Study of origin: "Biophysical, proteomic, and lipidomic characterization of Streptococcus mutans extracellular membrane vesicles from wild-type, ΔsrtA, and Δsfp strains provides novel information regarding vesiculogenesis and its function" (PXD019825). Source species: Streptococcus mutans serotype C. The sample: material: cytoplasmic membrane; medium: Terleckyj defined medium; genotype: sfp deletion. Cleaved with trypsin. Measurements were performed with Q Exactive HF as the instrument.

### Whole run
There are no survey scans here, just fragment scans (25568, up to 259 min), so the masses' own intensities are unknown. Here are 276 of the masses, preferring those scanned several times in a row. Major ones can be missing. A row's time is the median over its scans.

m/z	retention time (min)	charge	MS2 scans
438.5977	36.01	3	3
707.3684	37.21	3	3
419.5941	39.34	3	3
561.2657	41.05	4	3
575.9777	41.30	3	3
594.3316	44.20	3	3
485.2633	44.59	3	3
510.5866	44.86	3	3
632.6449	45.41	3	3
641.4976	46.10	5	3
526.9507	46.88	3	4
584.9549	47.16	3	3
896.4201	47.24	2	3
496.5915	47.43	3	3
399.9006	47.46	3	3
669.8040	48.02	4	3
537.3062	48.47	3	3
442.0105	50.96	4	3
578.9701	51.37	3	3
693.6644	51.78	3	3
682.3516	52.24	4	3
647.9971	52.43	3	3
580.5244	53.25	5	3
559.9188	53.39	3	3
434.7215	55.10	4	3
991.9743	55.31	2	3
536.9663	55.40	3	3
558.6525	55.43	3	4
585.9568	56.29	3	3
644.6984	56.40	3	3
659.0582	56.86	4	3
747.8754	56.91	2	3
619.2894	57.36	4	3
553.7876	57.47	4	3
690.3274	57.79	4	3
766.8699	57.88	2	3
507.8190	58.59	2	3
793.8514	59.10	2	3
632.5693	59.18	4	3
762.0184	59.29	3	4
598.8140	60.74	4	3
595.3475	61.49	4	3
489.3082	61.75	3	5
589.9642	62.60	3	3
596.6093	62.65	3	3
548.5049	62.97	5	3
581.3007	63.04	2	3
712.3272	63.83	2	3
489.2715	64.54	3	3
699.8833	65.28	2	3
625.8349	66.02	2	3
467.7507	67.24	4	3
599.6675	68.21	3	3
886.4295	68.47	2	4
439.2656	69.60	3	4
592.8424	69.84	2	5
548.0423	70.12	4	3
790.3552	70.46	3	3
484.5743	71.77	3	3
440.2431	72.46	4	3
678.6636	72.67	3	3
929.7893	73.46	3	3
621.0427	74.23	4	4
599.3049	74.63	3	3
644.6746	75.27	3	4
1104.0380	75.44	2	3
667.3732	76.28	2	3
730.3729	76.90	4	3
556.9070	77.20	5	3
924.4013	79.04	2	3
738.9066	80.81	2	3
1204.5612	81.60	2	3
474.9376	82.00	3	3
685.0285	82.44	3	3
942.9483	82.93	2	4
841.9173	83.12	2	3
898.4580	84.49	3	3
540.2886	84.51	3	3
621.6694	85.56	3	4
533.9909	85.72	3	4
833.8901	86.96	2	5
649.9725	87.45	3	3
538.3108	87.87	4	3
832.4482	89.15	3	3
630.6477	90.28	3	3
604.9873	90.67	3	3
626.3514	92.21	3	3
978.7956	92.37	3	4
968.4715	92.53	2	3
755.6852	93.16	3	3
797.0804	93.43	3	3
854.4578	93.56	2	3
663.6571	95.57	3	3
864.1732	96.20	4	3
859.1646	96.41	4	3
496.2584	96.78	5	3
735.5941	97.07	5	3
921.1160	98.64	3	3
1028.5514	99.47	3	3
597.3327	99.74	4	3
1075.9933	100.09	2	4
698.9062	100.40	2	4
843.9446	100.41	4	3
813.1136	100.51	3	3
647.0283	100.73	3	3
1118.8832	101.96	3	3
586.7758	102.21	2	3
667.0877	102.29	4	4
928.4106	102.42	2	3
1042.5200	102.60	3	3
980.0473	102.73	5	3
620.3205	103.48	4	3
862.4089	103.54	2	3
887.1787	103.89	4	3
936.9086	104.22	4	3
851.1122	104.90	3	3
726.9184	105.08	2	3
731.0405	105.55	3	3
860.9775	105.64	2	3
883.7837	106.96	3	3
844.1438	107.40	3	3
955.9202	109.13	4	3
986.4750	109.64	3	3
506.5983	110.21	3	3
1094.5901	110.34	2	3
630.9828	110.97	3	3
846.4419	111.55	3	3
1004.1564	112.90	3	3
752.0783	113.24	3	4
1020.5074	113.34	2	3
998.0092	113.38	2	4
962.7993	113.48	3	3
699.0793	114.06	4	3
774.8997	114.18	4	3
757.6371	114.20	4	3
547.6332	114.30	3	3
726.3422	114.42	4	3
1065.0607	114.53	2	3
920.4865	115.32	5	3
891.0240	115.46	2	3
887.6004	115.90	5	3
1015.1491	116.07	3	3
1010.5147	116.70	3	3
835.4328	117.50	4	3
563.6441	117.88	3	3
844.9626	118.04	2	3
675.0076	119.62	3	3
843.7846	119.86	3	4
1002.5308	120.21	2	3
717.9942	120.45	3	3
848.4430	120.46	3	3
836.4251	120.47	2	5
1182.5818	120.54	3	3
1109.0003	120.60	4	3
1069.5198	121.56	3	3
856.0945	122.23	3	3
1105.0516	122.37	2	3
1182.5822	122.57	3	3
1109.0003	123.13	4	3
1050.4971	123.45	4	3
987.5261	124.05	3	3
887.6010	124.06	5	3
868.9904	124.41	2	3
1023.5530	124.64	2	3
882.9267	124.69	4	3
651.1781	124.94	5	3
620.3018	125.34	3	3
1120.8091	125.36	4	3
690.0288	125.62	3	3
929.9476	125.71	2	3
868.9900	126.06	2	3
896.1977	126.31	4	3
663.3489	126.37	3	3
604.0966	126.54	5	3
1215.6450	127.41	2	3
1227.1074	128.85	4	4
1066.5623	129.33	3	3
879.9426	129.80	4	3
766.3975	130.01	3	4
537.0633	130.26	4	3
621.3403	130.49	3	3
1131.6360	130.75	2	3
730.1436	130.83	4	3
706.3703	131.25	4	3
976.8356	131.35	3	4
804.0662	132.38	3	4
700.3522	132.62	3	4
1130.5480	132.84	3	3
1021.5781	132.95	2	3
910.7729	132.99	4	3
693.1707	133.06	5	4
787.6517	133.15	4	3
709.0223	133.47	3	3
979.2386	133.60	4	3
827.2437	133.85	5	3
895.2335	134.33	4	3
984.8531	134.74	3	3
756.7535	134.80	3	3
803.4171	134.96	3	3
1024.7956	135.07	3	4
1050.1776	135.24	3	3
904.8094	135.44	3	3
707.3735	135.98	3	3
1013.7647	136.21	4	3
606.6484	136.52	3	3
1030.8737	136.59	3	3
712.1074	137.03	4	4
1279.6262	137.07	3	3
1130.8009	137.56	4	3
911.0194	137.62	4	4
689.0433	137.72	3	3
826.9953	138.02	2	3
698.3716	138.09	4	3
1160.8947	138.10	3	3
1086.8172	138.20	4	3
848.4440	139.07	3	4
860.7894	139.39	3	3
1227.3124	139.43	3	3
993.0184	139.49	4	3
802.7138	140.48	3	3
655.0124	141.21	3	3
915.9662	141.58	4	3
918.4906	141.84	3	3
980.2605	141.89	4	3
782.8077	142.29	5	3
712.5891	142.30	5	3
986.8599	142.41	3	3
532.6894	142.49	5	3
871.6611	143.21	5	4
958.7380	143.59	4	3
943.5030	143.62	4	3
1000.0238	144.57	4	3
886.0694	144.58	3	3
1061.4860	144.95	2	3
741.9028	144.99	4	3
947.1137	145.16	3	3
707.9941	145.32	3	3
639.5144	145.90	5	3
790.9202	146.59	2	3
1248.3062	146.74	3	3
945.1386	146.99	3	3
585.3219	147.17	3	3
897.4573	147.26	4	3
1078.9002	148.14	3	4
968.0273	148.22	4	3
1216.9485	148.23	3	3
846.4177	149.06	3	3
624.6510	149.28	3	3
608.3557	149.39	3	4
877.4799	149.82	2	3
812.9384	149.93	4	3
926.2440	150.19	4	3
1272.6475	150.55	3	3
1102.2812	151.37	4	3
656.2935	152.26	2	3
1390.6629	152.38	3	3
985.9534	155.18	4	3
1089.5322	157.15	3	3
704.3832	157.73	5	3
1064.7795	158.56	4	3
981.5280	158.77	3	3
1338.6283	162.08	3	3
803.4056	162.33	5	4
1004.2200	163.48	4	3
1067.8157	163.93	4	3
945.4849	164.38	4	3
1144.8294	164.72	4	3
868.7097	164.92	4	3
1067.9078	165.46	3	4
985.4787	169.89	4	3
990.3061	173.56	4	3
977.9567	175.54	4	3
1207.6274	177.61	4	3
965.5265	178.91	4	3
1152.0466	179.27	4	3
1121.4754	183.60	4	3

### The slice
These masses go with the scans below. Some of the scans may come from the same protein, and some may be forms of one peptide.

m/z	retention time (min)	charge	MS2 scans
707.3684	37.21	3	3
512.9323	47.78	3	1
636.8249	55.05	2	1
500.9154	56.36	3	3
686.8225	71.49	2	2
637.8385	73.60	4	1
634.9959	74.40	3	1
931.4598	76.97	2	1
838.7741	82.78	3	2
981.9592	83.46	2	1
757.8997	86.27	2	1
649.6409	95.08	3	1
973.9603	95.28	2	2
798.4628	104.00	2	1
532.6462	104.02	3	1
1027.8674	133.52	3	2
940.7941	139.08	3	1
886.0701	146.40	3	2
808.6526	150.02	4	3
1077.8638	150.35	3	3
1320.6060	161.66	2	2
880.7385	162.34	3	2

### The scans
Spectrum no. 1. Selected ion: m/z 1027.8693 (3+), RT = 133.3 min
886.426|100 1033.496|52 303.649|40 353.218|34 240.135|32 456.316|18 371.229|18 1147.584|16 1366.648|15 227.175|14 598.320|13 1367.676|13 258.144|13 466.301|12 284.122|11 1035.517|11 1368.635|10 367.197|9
Suggested sequence: NEQVWKTFTVILEQFHTIFGQEKMK
Estimated probability: 60%
Source protein: ATP-dependent helicase/deoxyribonuclease subunit B (rexB, Q8DT75), if the peptide is right
Fragment ions:
* 886.426 = b7+
* 1033.496 = b8+

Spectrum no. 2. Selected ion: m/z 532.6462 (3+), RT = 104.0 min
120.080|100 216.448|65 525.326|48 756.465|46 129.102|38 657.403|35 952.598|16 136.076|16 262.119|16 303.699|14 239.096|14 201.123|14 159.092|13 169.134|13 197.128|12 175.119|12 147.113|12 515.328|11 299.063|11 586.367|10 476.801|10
Suggested sequence: GGFVSVPPVVAANLLR
Estimated probability: 99%
Source protein: UDP-N-acetylglucosamine--N-acetylmuramyl-(pentapeptide) pyrophosphoryl-undecaprenol N-acetylglucosamine transferase (murG, Q8DVE2)
Fragment ions:
* 175.119 = y1+
* 515.328 = y4+
* 586.367 = y5+
* 657.403 = y6+
* 756.465 = y7+
* 952.598 = y9+
* 476.801 = y9++
* 525.326 = y10++
* 262.119 = b3+
* 169.134 = int. VP-CO
* 197.128 = int. VP
* 120.080 = Imm-F

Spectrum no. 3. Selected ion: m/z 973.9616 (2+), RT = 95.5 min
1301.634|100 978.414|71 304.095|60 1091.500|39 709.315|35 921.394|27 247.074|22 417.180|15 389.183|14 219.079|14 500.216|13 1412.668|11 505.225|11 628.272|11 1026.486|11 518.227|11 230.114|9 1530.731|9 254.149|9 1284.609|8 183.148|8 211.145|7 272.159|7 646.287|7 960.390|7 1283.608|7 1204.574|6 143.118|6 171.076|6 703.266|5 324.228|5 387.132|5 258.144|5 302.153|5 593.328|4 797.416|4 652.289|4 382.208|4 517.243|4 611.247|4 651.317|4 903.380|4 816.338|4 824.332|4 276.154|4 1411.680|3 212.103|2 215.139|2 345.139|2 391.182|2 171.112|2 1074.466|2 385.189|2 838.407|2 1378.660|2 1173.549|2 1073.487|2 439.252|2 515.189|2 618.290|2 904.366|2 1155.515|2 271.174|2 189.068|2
Suggested sequence: DMGLTQPILGPDGFNDEK
Estimated probability: 99%
Source protein: ABC transporter substrate-binding protein (IGS65_000420, A0AAX1K2I9)
Fragment ions:
* 276.154 = y2+
* 391.182 = y3+
* 505.225 = y4+
* 652.289 = y5+
* 709.315 = y6+
* 824.332 = y7+
* 921.394 = y8+
* 978.414 = y9+
* 1091.500 = y10+
* 1204.574 = y11+
* 1301.634 = y12+
* 651.317 = y12++
* 1530.731 = y14+
* 247.074 = b2+
* 304.095 = b3+
* 417.180 = b4+
* 518.227 = b5+
* 646.287 = b6+
* 258.144 = y2-H2O+
* 903.380 = y8-H2O+
* 904.366 = y8-NH3+
* 1073.487 = y10-H2O+
* 1074.466 = y10-NH3+
* 1284.609 = y12-NH3+
* 1411.680 = y13-H2O+
* 1412.668 = y13-NH3+
* 500.216 = b5-H2O+
* 628.272 = b6-H2O+
* 838.407 = b8-H2O+
* 219.079 = a2+
* 389.183 = a4+
* 618.290 = a6+
* 143.118 = int. GL-CO
* 171.112 = int. GL
* 183.148 = int. PI-CO
* 189.068 = int. MG
* 211.145 = int. PI
* 212.103 = int. TQ-H2O
* 215.139 = int. LT
* 230.114 = int. TQ
* 254.149 = int. GLT-H2O
* 272.159 = int. GLT
* 302.153 = int. MGL
* 324.228 = int. PIL
* 593.328 = int. PILGPD

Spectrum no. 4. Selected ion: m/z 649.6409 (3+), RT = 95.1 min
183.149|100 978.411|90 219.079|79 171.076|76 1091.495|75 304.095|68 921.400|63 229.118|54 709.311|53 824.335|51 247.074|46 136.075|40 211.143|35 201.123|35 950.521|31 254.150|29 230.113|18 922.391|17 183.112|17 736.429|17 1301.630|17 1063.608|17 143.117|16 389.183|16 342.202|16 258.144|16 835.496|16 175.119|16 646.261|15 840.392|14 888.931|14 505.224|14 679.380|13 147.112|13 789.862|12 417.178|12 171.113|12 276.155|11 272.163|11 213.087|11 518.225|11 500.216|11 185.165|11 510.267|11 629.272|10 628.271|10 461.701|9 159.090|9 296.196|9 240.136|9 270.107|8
The same neutral mass as scan 3, in a different charge state and at about the same time. The peaks in common include that scan's y2+, y4+, y6+, y7+, y8+, y9+, y10+ and y12+.
Suggested sequence: DMGLTQPILGPDGFNDEK
Estimated probability: 99%
Source protein: ABC transporter substrate-binding protein (IGS65_000420, A0AAX1K2I9)
Fragment ions:
* 147.112 = y1+
* 276.155 = y2+
* 505.224 = y4+
* 709.311 = y6+
* 824.335 = y7+
* 921.400 = y8+
* 978.411 = y9+
* 1091.495 = y10+
* 1301.630 = y12+
* 247.074 = b2+
* 304.095 = b3+
* 417.178 = b4+
* 518.225 = b5+
* 258.144 = y2-H2O+
* 500.216 = b5-H2O+
* 628.271 = b6-H2O+
* 219.079 = a2+
* 389.183 = a4+
* 143.117 = int. GL-CO
* 171.113 = int. GL
* 183.149 = int. PI-CO
* 211.143 = int. PI
* 213.087 = int. PD
* 230.113 = int. TQ
* 270.107 = int. GPD

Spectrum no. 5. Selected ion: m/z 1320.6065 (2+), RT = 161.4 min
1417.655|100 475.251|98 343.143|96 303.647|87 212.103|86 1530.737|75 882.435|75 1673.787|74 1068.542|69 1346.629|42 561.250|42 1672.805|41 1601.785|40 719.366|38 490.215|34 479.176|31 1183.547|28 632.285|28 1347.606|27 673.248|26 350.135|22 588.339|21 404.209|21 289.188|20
Suggested sequence: YGEEPNMFAALAYDSVYMIADAAK
Estimated probability: 99%
Source protein: ABC transporter substrate-binding protein (IGS65_000420, A0AAX1K2I9)
Fragment ions:
* 289.188 = y3+
* 404.209 = y4+
* 475.251 = y5+
* 588.339 = y6+
* 719.366 = y7+
* 882.435 = y8+
* 1068.542 = y10+
* 1183.547 = y11+
* 1346.629 = y12+
* 1417.655 = y13+
* 1530.737 = y14+
* 1601.785 = y15+
* 1672.805 = y16+
* 350.135 = b3+
* 479.176 = b4+
* 673.248 = b6-NH3+
* 212.103 = int. PN
* 343.143 = int. PNM
* 561.250 = int. PNMFA
* 632.285 = int. PNMFAA

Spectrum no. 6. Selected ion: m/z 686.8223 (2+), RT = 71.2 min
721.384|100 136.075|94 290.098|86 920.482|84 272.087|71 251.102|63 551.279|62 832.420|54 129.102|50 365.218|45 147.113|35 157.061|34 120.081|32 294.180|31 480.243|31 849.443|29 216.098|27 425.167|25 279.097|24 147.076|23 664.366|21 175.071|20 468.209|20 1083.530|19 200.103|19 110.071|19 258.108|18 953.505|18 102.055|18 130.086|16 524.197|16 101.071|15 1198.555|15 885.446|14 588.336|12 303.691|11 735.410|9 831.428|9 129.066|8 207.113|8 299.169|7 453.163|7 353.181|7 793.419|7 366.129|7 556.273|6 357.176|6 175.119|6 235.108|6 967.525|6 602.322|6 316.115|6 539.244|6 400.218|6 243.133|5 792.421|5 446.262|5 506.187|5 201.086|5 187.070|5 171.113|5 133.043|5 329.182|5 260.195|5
Suggested sequence: SSDYAQGIADAFK
Estimated probability: 99%
Source protein: ABC transporter substrate-binding protein (IGS65_000420, A0AAX1K2I9)
Fragment ions:
* 147.113 = y1+
* 294.180 = y2+
* 365.218 = y3+
* 480.243 = y4+
* 551.279 = y5+
* 664.366 = y6+
* 721.384 = y7+
* 849.443 = y8+
* 920.482 = y9+
* 175.071 = b2+
* 290.098 = b3+
* 453.163 = b4+
* 524.197 = b5+
* 129.102 = y1-H2O+
* 130.086 = y1-NH3+
* 831.428 = y8-H2O+
* 832.420 = y8-NH3+
* 157.061 = b2-H2O+
* 272.087 = b3-H2O+
* 506.187 = b5-H2O+
* 147.076 = a2+
* 425.167 = a4+
* 171.113 = int. GI
* 187.070 = int. AD
* 200.103 = int. AQ
* 207.113 = int. YA-CO
* 235.108 = int. YA
* 251.102 = int. DY-CO
* 258.108 = int. ADA
* 279.097 = int. DY
* 299.169 = int. QGI
* 357.176 = int. GIAD
* 366.129 = int. SDY
* 101.071 = Imm-Q
* 120.081 = Imm-F
* 136.075 = Imm-Y

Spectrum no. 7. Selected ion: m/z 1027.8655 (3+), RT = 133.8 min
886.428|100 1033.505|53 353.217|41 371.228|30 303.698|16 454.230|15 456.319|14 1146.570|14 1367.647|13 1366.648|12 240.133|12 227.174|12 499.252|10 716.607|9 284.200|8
Suggested sequence: NEQVWKTFTVILEQFHTIFGQEKMK
Estimated probability: 60%
Source protein: ATP-dependent helicase/deoxyribonuclease subunit B (rexB, Q8DT75), if the peptide is right
Fragment ions:
* 886.428 = b7+
* 1033.505 = b8+
* 227.174 = int. IL

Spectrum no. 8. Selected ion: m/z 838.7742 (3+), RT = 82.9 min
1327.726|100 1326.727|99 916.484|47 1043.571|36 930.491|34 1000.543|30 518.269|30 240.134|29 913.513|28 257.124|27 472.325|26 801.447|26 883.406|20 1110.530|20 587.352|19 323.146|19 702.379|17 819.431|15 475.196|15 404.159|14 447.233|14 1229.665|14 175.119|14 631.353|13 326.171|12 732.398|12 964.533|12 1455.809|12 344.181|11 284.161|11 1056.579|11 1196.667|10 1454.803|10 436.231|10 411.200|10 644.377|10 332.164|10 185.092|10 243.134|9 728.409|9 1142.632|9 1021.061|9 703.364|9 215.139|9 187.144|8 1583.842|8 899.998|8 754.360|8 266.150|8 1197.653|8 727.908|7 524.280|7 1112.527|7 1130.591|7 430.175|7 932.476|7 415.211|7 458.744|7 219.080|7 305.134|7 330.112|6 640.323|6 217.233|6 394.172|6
Suggested sequence: AGQM(ox)AIETIEKPSVIEVDDAIIR
Estimated probability: 99%
Source protein: Zinc-dependent alcohol dehydrogenase family protein (IGS65_009140, A0AAX1K303)
Fragment ions:
* 175.119 = y1+
* 472.325 = y4+
* 587.352 = y5+
* 702.379 = y6+
* 801.447 = y7+
* 930.491 = y8+
* 1043.571 = y9+
* 1142.632 = y10+
* 1229.665 = y11+
* 1326.727 = y12+
* 1454.803 = y13+
* 727.908 = y13++
* 1583.842 = y14+
* 257.124 = b3+
* 404.159 = b4+
* 475.196 = b5+
* 411.200 = b5-CH4SO+
* 524.280 = b6-CH4SO+
* 266.150 = int. PSV-H2O
* 284.161 = int. PSV
* 326.171 = int. IET-H2O
* 332.164 = int. M(ox)AI
* 344.181 = int. IET
* 728.409 = y13++ isotope
* 1327.726 = y12+ isotope
* 1455.809 = y13+ isotope
Probably mixed in: NAHIGFNEPGTAFSSQTHLVDLTPSTIAANSR, charge 4, m/z 839.17; its peaks: b3+ 323.146, b4+ 436.231, y4+ 447.233, y5+ 518.269, y6+ 631.353, b6+ 640.323, y7+ 732.398, b7+ 754.360, y8+ 819.431, b8+ 883.406, y9+ 916.484

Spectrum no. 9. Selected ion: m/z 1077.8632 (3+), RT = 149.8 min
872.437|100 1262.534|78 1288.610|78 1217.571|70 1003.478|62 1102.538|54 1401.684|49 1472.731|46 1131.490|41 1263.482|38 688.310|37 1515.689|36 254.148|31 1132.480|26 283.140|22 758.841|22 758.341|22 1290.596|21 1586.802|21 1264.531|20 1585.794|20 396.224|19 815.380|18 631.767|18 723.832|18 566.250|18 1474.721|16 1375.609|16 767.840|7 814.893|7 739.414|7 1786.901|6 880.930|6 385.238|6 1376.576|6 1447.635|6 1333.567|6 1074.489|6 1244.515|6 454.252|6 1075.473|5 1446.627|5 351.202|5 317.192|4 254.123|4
Suggested sequence: IPGQPSDYSEGMIASLLALADVMPTGYHAAR
Estimated probability: 90%
Could also be: PIGQPSDYSEGMIASLLALADVMPTGYHAAR (5%)
The peaks leave doubt about the order of one residue pair.
Source protein: Zinc-dependent alcohol dehydrogenase family protein (IGS65_009140, A0AAX1K303)
Fragment ions (top candidate):
* 317.192 = y3+
* 454.252 = y4+
* 872.437 = y8+
* 1003.478 = y9+
* 1102.538 = y10+
* 1217.571 = y11+
* 1288.610 = y12+
* 1401.684 = y13+
* 1472.731 = y14+
* 396.224 = b4+
* 1131.490 = b11+
* 1262.534 = b12+
* 1375.609 = b13+
* 1244.515 = b12-H2O+
* 1515.689 = b15-H2O+
* 283.140 = int. PGQ

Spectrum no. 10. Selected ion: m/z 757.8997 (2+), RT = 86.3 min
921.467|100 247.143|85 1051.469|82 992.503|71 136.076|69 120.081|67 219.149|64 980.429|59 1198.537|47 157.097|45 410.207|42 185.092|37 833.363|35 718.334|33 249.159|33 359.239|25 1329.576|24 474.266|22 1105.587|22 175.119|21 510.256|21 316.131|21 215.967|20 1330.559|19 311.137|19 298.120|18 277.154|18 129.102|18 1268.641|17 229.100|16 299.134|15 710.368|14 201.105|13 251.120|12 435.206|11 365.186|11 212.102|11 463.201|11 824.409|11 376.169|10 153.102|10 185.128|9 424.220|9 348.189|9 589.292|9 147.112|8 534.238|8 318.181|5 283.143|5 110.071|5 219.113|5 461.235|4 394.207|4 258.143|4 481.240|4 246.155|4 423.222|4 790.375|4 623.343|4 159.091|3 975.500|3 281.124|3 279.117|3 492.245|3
Suggested sequence: VFYIAPNSLSFEK
Estimated probability: 99%
Source protein: ATP-dependent helicase/deoxyribonuclease subunit B (rexB, Q8DT75)
Fragment ions:
* 147.112 = y1+
* 423.222 = y3+
* 510.256 = y4+
* 623.343 = y5+
* 710.368 = y6+
* 824.409 = y7+
* 921.467 = y8+
* 461.235 = y8++
* 992.503 = y9+
* 1105.587 = y10+
* 1268.641 = y11+
* 247.143 = b2+
* 410.207 = b3+
* 129.102 = y1-H2O+
* 258.143 = y2-H2O+
* 492.245 = y4-H2O+
* 219.149 = a2+
* 185.128 = int. IA
* 212.102 = int. PN
* 249.159 = int. YI-CO
* 277.154 = int. YI
* 281.124 = int. PNS-H2O
* 283.143 = int. FY-CO
* 299.134 = int. PNS
* 311.137 = int. FY
* 348.189 = int. YIA
* 424.220 = int. FYI
* 120.081 = Imm-F
* 136.076 = Imm-Y
Probably mixed in: SPMFAFDEDDLAR, charge 2, m/z 757.34; its peaks: y1+ 175.119, b2+ 185.092, y2+ 246.155, b3+ 316.131, y3+ 359.239, b4+ 463.201, y4+ 474.266, b5+ 534.238, y5+ 589.292, y6+ 718.334, y7+ 833.363, y8+ 980.429, y9+ 1051.469, y10+ 1198.537, y11+ 1329.576

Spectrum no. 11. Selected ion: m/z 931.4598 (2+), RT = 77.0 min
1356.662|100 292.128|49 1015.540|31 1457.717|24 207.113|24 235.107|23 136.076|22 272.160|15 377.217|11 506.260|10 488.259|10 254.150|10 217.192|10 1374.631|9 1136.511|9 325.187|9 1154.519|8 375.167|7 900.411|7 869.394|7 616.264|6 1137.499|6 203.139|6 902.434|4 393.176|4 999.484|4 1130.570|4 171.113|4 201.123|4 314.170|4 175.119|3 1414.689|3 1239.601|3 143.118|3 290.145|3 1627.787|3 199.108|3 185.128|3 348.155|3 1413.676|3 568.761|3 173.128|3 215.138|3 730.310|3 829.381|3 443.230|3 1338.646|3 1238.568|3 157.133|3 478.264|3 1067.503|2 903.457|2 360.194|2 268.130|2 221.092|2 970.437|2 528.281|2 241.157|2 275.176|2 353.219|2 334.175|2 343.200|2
Suggested sequence: AYGLTPEDIREEPTSIA
Estimated probability: 99%
Source protein: VTC domain-containing protein (SMU_1945, Q8DS84)
Fragment ions:
* 203.139 = y2+
* 1015.540 = y9+
* 1130.570 = y10+
* 1356.662 = y12+
* 1457.717 = y13+
* 235.107 = b2+
* 292.128 = b3+
* 506.260 = b5+
* 185.128 = y2-H2O+
* 272.160 = y3-H2O+
* 1338.646 = y12-H2O+
* 207.113 = a2+
* 478.264 = a5+
* 143.118 = int. GL-CO
* 171.113 = int. GL
* 173.128 = int. SI-CO
* 199.108 = int. TP
* 201.123 = int. SI
* 215.138 = int. LT
* 221.092 = int. YG
* 334.175 = int. YGL
* 136.076 = Imm-Y

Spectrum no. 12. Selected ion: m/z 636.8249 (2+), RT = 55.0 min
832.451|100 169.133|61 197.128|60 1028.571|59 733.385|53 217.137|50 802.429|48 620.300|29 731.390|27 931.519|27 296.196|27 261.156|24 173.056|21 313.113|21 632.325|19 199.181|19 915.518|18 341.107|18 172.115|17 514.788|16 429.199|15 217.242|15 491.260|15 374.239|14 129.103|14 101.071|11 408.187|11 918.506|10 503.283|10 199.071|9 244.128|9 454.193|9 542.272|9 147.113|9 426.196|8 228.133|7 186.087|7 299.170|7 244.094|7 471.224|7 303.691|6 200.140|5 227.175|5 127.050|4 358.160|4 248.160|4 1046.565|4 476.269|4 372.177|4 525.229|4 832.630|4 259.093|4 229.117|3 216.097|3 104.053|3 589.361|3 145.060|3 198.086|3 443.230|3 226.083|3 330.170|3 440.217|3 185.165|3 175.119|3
Suggested sequence: N(deam)GANLAVEEINK
Estimated probability: 95%
Source protein: ABC transporter substrate-binding protein (IGS65_000420, A0AAX1K2I9)
Fragment ions:
* 147.113 = y1+
* 261.156 = y2+
* 374.239 = y3+
* 503.283 = y4+
* 632.325 = y5+
* 731.390 = y6+
* 802.429 = y7+
* 915.518 = y8+
* 173.056 = b2+
* 244.094 = b3+
* 471.224 = b5+
* 129.103 = y1-H2O+
* 244.128 = y2-NH3+
* 226.083 = b3-H2O+
* 341.107 = b4-NH3+
* 454.193 = b5-NH3+
* 525.229 = b6-NH3+
* 145.060 = a2+
* 216.097 = a3+
* 299.170 = int. ANL
* 358.160 = int. VEE
* 372.177 = int. EEI
* 429.199 = int. AVEE

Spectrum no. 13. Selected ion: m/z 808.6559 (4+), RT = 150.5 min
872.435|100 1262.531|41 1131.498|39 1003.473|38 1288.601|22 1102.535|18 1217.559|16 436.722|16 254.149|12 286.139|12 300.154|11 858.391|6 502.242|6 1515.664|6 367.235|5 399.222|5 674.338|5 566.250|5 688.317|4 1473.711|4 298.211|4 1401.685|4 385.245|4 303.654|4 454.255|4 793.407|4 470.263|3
The same neutral mass as scan 9, at another charge. The peaks in common include scan 9's b12+, y4+, y8+, y9+, y10+, y11+, y12+ and y13+.
Suggested sequence: IPGQPSDYSEGMIASLLALADVMPTGYHAAR
Estimated probability: 90%
Source protein: Zinc-dependent alcohol dehydrogenase family protein (IGS65_009140, A0AAX1K303)
Fragment ions:
* 454.255 = y4+
* 674.338 = y6+
* 872.435 = y8+
* 436.722 = y8++
* 1003.473 = y9+
* 502.242 = y9++
* 1102.535 = y10+
* 1217.559 = y11+
* 1288.601 = y12+
* 1401.685 = y13+
* 793.407 = y15++
* 858.391 = b8+
* 1131.498 = b11+
* 1262.531 = b12+
* 1473.711 = y28-H2O++
* 1515.664 = b15-H2O+
* 286.139 = int. ADV
* 298.211 = int. LLA
* 300.154 = int. LAD
* 385.245 = int. IASL
* 399.222 = int. LADV

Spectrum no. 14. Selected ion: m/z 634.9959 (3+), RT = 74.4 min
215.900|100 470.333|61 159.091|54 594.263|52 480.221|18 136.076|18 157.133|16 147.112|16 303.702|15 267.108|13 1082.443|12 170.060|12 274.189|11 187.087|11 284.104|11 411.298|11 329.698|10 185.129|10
Suggested sequence: HENVNLTSGFNGYPLLK
Estimated probability: 90%
Source protein: VTC domain-containing protein (SMU_1945, Q8DS84)
Fragment ions:
* 147.112 = y1+
* 470.333 = y4+
* 267.108 = b2+
* 480.221 = b4+
* 594.263 = b5+
* 136.076 = Imm-Y

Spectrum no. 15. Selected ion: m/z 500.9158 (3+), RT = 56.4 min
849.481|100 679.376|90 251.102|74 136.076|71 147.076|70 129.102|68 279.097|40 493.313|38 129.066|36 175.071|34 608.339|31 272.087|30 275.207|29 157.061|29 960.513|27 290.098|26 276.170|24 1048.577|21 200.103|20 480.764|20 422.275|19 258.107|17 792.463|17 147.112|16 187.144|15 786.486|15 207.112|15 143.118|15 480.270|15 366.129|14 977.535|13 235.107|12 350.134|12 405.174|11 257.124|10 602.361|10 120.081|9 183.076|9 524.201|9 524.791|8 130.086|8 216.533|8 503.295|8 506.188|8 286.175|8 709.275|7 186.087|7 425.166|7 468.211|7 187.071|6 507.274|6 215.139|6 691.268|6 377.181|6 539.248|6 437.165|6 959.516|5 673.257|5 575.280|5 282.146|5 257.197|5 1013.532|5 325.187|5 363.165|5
Compared with scan 6, the neutral mass is about 128.10 Da heavier. Shared peaks include scan 6's b2+, b3+, b5+ and y1+. Shifted by that mass: that scan's y2+ to 422.275 (y3+ here), y3+ to 493.313 (y4+ here), y4+ to 608.339 (y5+ here), y5+ to 679.376 (y6+ here), y6+ to 792.463 (y7+ here).
Suggested sequence: SSDYAQGIADAFKK
Estimated probability: 99%
Source protein: ABC transporter substrate-binding protein (IGS65_000420, A0AAX1K2I9)
Fragment ions:
* 147.112 = y1+
* 275.207 = y2+
* 422.275 = y3+
* 493.313 = y4+
* 608.339 = y5+
* 679.376 = y6+
* 792.463 = y7+
* 849.481 = y8+
* 977.535 = y9+
* 1048.577 = y10+
* 524.791 = y10++
* 175.071 = b2+
* 290.098 = b3+
* 524.201 = b5+
* 709.275 = b7+
* 129.102 = y1-H2O+
* 130.086 = y1-NH3+
* 257.197 = y2-H2O+
* 960.513 = y9-NH3+
* 480.270 = y9-H2O++
* 480.764 = y9-NH3++
* 157.061 = b2-H2O+
* 272.087 = b3-H2O+
* 506.188 = b5-H2O+
* 691.268 = b7-H2O+
* 147.076 = a2+
* 186.087 = int. QG
* 187.071 = int. AD
* 200.103 = int. AQ
* 207.112 = int. YA-CO
* 235.107 = int. YA
* 251.102 = int. DY-CO
* 257.124 = int. AQG
* 258.107 = int. ADA
* 276.170 = int. FK
* 279.097 = int. DY
* 350.134 = int. DYA
* 363.165 = int. YAQ
* 366.129 = int. SDY
* 405.174 = int. ADAF
* 437.165 = int. SDYA
* 120.081 = Imm-F
* 136.076 = Imm-Y

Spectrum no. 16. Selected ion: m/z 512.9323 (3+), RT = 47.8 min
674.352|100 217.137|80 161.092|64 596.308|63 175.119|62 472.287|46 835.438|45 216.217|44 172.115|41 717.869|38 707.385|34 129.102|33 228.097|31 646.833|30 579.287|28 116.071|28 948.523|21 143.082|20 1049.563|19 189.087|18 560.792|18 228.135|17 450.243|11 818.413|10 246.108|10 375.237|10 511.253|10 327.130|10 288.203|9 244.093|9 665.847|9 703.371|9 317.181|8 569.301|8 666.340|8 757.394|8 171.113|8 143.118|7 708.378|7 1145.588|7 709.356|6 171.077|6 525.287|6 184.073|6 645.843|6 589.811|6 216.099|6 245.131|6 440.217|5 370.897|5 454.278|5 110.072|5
Suggested sequence: MLNETIQKEFQR
Estimated probability: 99%
Source protein: VTC domain-containing protein (SMU_1945, Q8DS84)
Fragment ions:
* 175.119 = y1+
* 450.243 = y3+
* 579.287 = y4+
* 707.385 = y5+
* 835.438 = y6+
* 948.523 = y7+
* 1049.563 = y8+
* 525.287 = y8++
* 589.811 = y9++
* 646.833 = y10++
* 703.371 = y11++
* 245.131 = b2+
* 818.413 = y6-NH3+
* 217.137 = a2+

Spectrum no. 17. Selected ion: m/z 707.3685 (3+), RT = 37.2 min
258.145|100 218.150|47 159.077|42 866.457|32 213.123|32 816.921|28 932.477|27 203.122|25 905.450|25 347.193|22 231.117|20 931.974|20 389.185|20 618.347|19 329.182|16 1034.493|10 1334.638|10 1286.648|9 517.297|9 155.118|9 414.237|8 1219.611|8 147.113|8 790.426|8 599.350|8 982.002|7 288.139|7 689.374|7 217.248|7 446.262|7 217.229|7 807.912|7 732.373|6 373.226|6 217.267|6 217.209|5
Suggested sequence: SAVMVGLKDGKEDTATAVEAK
Estimated probability: 99%
Source protein: ABC transporter substrate-binding protein (IGS65_000420, A0AAX1K2I9)
Fragment ions:
* 147.113 = y1+
* 218.150 = y2+
* 347.193 = y3+
* 446.262 = y4+
* 517.297 = y5+
* 618.347 = y6+
* 689.374 = y7+
* 790.426 = y8+
* 905.450 = y9+
* 1034.493 = y10+
* 1219.611 = y12+
* 1334.638 = y13+
* 816.921 = y16++
* 866.457 = y17++
* 931.974 = y18++
* 159.077 = b2+
* 258.145 = b3+
* 389.185 = b4+
* 329.182 = y3-H2O+
* 807.912 = y16-H2O++
* 203.122 = int. VM-CO
* 231.117 = int. VM
* 288.139 = int. MVG
* 414.237 = int. GLKD
* 932.477 = y18++ isotope

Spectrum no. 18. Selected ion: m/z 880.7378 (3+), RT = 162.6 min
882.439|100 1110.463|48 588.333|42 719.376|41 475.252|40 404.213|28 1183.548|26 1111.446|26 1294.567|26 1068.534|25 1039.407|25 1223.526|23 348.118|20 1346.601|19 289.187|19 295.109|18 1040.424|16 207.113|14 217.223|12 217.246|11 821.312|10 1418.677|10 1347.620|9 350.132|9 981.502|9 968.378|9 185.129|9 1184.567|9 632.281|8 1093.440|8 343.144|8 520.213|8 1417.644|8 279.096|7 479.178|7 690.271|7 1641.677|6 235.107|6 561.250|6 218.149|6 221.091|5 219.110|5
Same neutral mass as scan 5, in a different charge state. Recurring here: scan 5's y4+, y5+, y6+, y7+, y8+, y10+, y11+ and y13+.
Suggested sequence: YGEEPNMFAALAYDSVYMIADAAK
Estimated probability: 99%
Source protein: ABC transporter substrate-binding protein (IGS65_000420, A0AAX1K2I9)
Fragment ions:
* 218.149 = y2+
* 289.187 = y3+
* 404.213 = y4+
* 475.252 = y5+
* 588.333 = y6+
* 719.376 = y7+
* 882.439 = y8+
* 981.502 = y9+
* 1068.534 = y10+
* 1183.548 = y11+
* 1417.644 = y13+
* 221.091 = b2+
* 350.132 = b3+
* 479.178 = b4+
* 690.271 = b6+
* 821.312 = b7+
* 968.378 = b8+
* 1039.407 = b9+
* 1110.463 = b10+
* 1223.526 = b11+
* 1294.567 = b12+
* 1093.440 = b10-NH3+
* 1641.677 = b15-H2O+
* 185.129 = int. AL
* 207.113 = int. AY-CO
* 219.110 = int. FA
* 235.107 = int. AY
* 279.096 = int. YD
* 295.109 = int. YM
* 343.144 = int. PNM
* 561.250 = int. PNMFA
* 632.281 = int. PNMFAA

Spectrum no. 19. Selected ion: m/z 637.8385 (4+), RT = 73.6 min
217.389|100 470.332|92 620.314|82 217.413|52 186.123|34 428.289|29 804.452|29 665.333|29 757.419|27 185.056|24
Suggested sequence: NVIYRHENVNLTSGFNGYPLLK
Estimated probability: 60%
Source protein: VTC domain-containing protein (SMU_1945, Q8DS84), if the peptide is right
Fragment ions:
* 470.332 = y4+
* 804.452 = y7+
* 620.314 = b10++
* 186.123 = a2+

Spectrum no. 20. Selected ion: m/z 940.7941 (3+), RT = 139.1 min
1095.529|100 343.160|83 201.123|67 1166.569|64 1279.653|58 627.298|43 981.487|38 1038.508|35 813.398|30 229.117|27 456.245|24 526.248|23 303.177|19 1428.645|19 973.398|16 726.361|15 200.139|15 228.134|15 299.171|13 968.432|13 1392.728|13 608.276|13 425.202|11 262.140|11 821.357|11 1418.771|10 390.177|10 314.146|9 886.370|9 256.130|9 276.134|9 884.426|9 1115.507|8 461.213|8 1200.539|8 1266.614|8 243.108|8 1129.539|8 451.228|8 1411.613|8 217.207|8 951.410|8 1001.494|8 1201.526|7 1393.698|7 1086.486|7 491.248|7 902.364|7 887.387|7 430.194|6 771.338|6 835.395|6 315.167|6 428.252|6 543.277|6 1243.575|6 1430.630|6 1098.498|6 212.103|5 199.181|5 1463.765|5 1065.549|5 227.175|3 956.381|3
Suggested sequence: DINLSDYFFQNAIIAGGPASVTTYDK
Estimated probability: 99%
Source protein: Zinc-dependent alcohol dehydrogenase family protein (IGS65_009140, A0AAX1K303)
Fragment ions:
* 262.140 = y2+
* 425.202 = y3+
* 526.248 = y4+
* 627.298 = y5+
* 726.361 = y6+
* 813.398 = y7+
* 884.426 = y8+
* 981.487 = y9+
* 491.248 = y9++
* 1038.508 = y10+
* 1095.529 = y11+
* 1166.569 = y12+
* 1279.653 = y13+
* 1392.728 = y14+
* 1463.765 = y15+
* 229.117 = b2+
* 343.160 = b3+
* 456.245 = b4+
* 543.277 = b5+
* 821.357 = b7+
* 968.432 = b8+
* 1115.507 = b9+
* 1243.575 = b10+
* 1428.645 = b12+
* 951.410 = b8-NH3+
* 1411.613 = b12-NH3+
* 201.123 = a2+
* 315.167 = a3+
* 428.252 = a4+
* 199.181 = int. II-CO
* 200.139 = int. IN-CO
* 212.103 = int. GGP
* 227.175 = int. II
* 228.134 = int. IN
* 243.108 = int. QN
* 256.130 = int. PAS
* 276.134 = int. FQ
* 299.171 = int. NAI
* 314.146 = int. QNA
* 390.177 = int. FQN
* 430.194 = int. NLSD
* 461.213 = int. FQNA

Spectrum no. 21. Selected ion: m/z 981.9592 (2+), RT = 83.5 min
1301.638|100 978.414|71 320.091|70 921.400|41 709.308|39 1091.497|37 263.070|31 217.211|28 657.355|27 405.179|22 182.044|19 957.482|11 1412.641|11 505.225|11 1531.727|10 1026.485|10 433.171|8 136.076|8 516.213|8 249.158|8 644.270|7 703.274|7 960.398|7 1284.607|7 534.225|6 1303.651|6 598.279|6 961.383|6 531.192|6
Against scan 3, this peptide measures about 16.00 Da heavier. Recurring here: scan 3's y4+, y6+, y8+, y9+, y10+ and y12+. Shifted by that mass: scan 3's b2+ to 263.070, b3+ to 320.091, b4+ to 433.171, b5+ to 534.225.
Suggested sequence: DM(ox)GLTQPILGPDGFNDEK
Estimated probability: 99%
Source protein: ABC transporter substrate-binding protein (IGS65_000420, A0AAX1K2I9)
Fragment ions:
* 505.225 = y4+
* 709.308 = y6+
* 921.400 = y8+
* 978.414 = y9+
* 1091.497 = y10+
* 1301.638 = y12+
* 263.070 = b2+
* 320.091 = b3+
* 433.171 = b4+
* 534.225 = b5+
* 960.398 = y9-H2O+
* 961.383 = y9-NH3+
* 1284.607 = y12-NH3+
* 1412.641 = y13-NH3+
* 516.213 = b5-H2O+
* 598.279 = b6-CH4SO+
* 644.270 = b6-H2O+
* 405.179 = a4+

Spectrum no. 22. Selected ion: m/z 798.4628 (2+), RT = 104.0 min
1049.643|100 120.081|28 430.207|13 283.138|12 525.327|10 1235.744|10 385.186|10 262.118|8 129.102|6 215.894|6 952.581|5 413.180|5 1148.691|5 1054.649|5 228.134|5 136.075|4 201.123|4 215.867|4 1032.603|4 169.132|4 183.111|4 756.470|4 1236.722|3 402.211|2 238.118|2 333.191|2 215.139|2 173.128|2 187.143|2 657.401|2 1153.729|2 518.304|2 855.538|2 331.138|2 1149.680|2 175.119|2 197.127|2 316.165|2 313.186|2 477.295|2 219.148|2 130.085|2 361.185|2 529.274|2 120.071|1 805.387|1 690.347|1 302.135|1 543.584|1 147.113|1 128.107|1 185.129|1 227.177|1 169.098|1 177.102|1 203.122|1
Same neutral mass as scan 2, at another charge and at about the same time. Recurring here: that scan's b3+, y1+, y6+, y7+ and y10++.
Suggested sequence: GGFVSVPPVVAANLLR
Estimated probability: 90%
Source protein: UDP-N-acetylglucosamine--N-acetylmuramyl-(pentapeptide) pyrophosphoryl-undecaprenol N-acetylglucosamine transferase (murG, Q8DVE2)
Fragment ions:
* 175.119 = y1+
* 657.401 = y6+
* 756.470 = y7+
* 855.538 = y8+
* 1049.643 = y10+
* 525.327 = y10++
* 1235.744 = y12+
* 262.118 = b3+
* 361.185 = b4+
* 430.207 = b5-H2O+
* 529.274 = b6-H2O+
* 333.191 = a4+
* 169.132 = int. VP-CO
* 197.127 = int. VP
* 228.134 = int. NL
* 120.081 = Imm-F

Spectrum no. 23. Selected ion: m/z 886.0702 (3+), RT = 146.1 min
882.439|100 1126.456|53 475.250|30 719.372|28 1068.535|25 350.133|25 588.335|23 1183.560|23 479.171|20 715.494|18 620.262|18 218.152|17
Compared with scan 5, this peptide measures about 15.99 Da heavier. Shared peaks include that scan's b3+, b4+, y5+, y6+, y7+, y8+, y10+ and y11+.
Suggested sequence: YGEEPNM(ox)FAALAYDSVYMIADAAK
Estimated probability: 90%
Source protein: ABC transporter substrate-binding protein (IGS65_000420, A0AAX1K2I9)
Fragment ions:
* 218.152 = y2+
* 475.250 = y5+
* 588.335 = y6+
* 719.372 = y7+
* 882.439 = y8+
* 1068.535 = y10+
* 1183.560 = y11+
* 350.133 = b3+
* 479.171 = b4+
* 1126.456 = b10+

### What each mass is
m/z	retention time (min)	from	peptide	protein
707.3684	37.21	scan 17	SAVMVGLKDGKEDTATAVEAK	ABC transporter substrate-binding protein (A0AAX1K2I9)
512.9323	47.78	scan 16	MLNETIQKEFQR	VTC domain-containing protein (Q8DS84)
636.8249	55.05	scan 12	N(deam)GANLAVEEINK	ABC transporter substrate-binding protein (A0AAX1K2I9)
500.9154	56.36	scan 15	SSDYAQGIADAFKK	ABC transporter substrate-binding protein (A0AAX1K2I9)
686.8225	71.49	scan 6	SSDYAQGIADAFK	ABC transporter substrate-binding protein (A0AAX1K2I9)
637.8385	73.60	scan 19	NVIYRHENVNLTSGFNGYPLLK (uncertain)	VTC domain-containing protein (Q8DS84), if the peptide is right
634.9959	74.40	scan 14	HENVNLTSGFNGYPLLK	VTC domain-containing protein (Q8DS84)
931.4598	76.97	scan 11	AYGLTPEDIREEPTSIA	VTC domain-containing protein (Q8DS84)
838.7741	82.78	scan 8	AGQM(ox)AIETIEKPSVIEVDDAIIR	Zinc-dependent alcohol dehydrogenase family protein (A0AAX1K303)
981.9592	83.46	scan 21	DM(ox)GLTQPILGPDGFNDEK	ABC transporter substrate-binding protein (A0AAX1K2I9)
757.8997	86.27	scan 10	VFYIAPNSLSFEK	rexB
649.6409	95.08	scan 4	DMGLTQPILGPDGFNDEK	ABC transporter substrate-binding protein (A0AAX1K2I9)
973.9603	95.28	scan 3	DMGLTQPILGPDGFNDEK	ABC transporter substrate-binding protein (A0AAX1K2I9)
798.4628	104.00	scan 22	GGFVSVPPVVAANLLR	murG
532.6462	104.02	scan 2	GGFVSVPPVVAANLLR	murG
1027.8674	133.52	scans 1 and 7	NEQVWKTFTVILEQFHTIFGQEKMK (uncertain)	rexB, if the peptide is right
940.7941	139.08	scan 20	DINLSDYFFQNAIIAGGPASVTTYDK	Zinc-dependent alcohol dehydrogenase family protein (A0AAX1K303)
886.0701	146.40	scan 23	YGEEPNM(ox)FAALAYDSVYMIADAAK	ABC transporter substrate-binding protein (A0AAX1K2I9)
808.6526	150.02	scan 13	IPGQPSDYSEGMIASLLALADVMPTGYHAAR	Zinc-dependent alcohol dehydrogenase family protein (A0AAX1K303)
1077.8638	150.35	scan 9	IPGQPSDYSEGMIASLLALADVMPTGYHAAR	Zinc-dependent alcohol dehydrogenase family protein (A0AAX1K303)
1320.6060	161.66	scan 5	YGEEPNMFAALAYDSVYMIADAAK	ABC transporter substrate-binding protein (A0AAX1K2I9)
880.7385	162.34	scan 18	YGEEPNMFAALAYDSVYMIADAAK	ABC transporter substrate-binding protein (A0AAX1K2I9)

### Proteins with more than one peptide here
- Scans 3, 4, 5, 6, 12, 15, 17, 18, 21 and 23: 6 peptides of ABC transporter substrate-binding protein (IGS65_000420, A0AAX1K2I9). These scans cover residues 61-72, 189-202, 254-271, 311-334 and 370-390 of its 390 residues.
- Scans 8, 9, 13 and 20: 3 peptides of Zinc-dependent alcohol dehydrogenase family protein (IGS65_009140, A0AAX1K303). These scans cover residues 9-31, 134-164 and 276-301 of its 349 residues.
- Scans 11, 14 and 16: 3 peptides of VTC domain-containing protein (SMU_1945, Q8DS84). These scans cover residues 1-12, 180-196 and 238-254 of its 254 residues. Scan 19 may belong here too.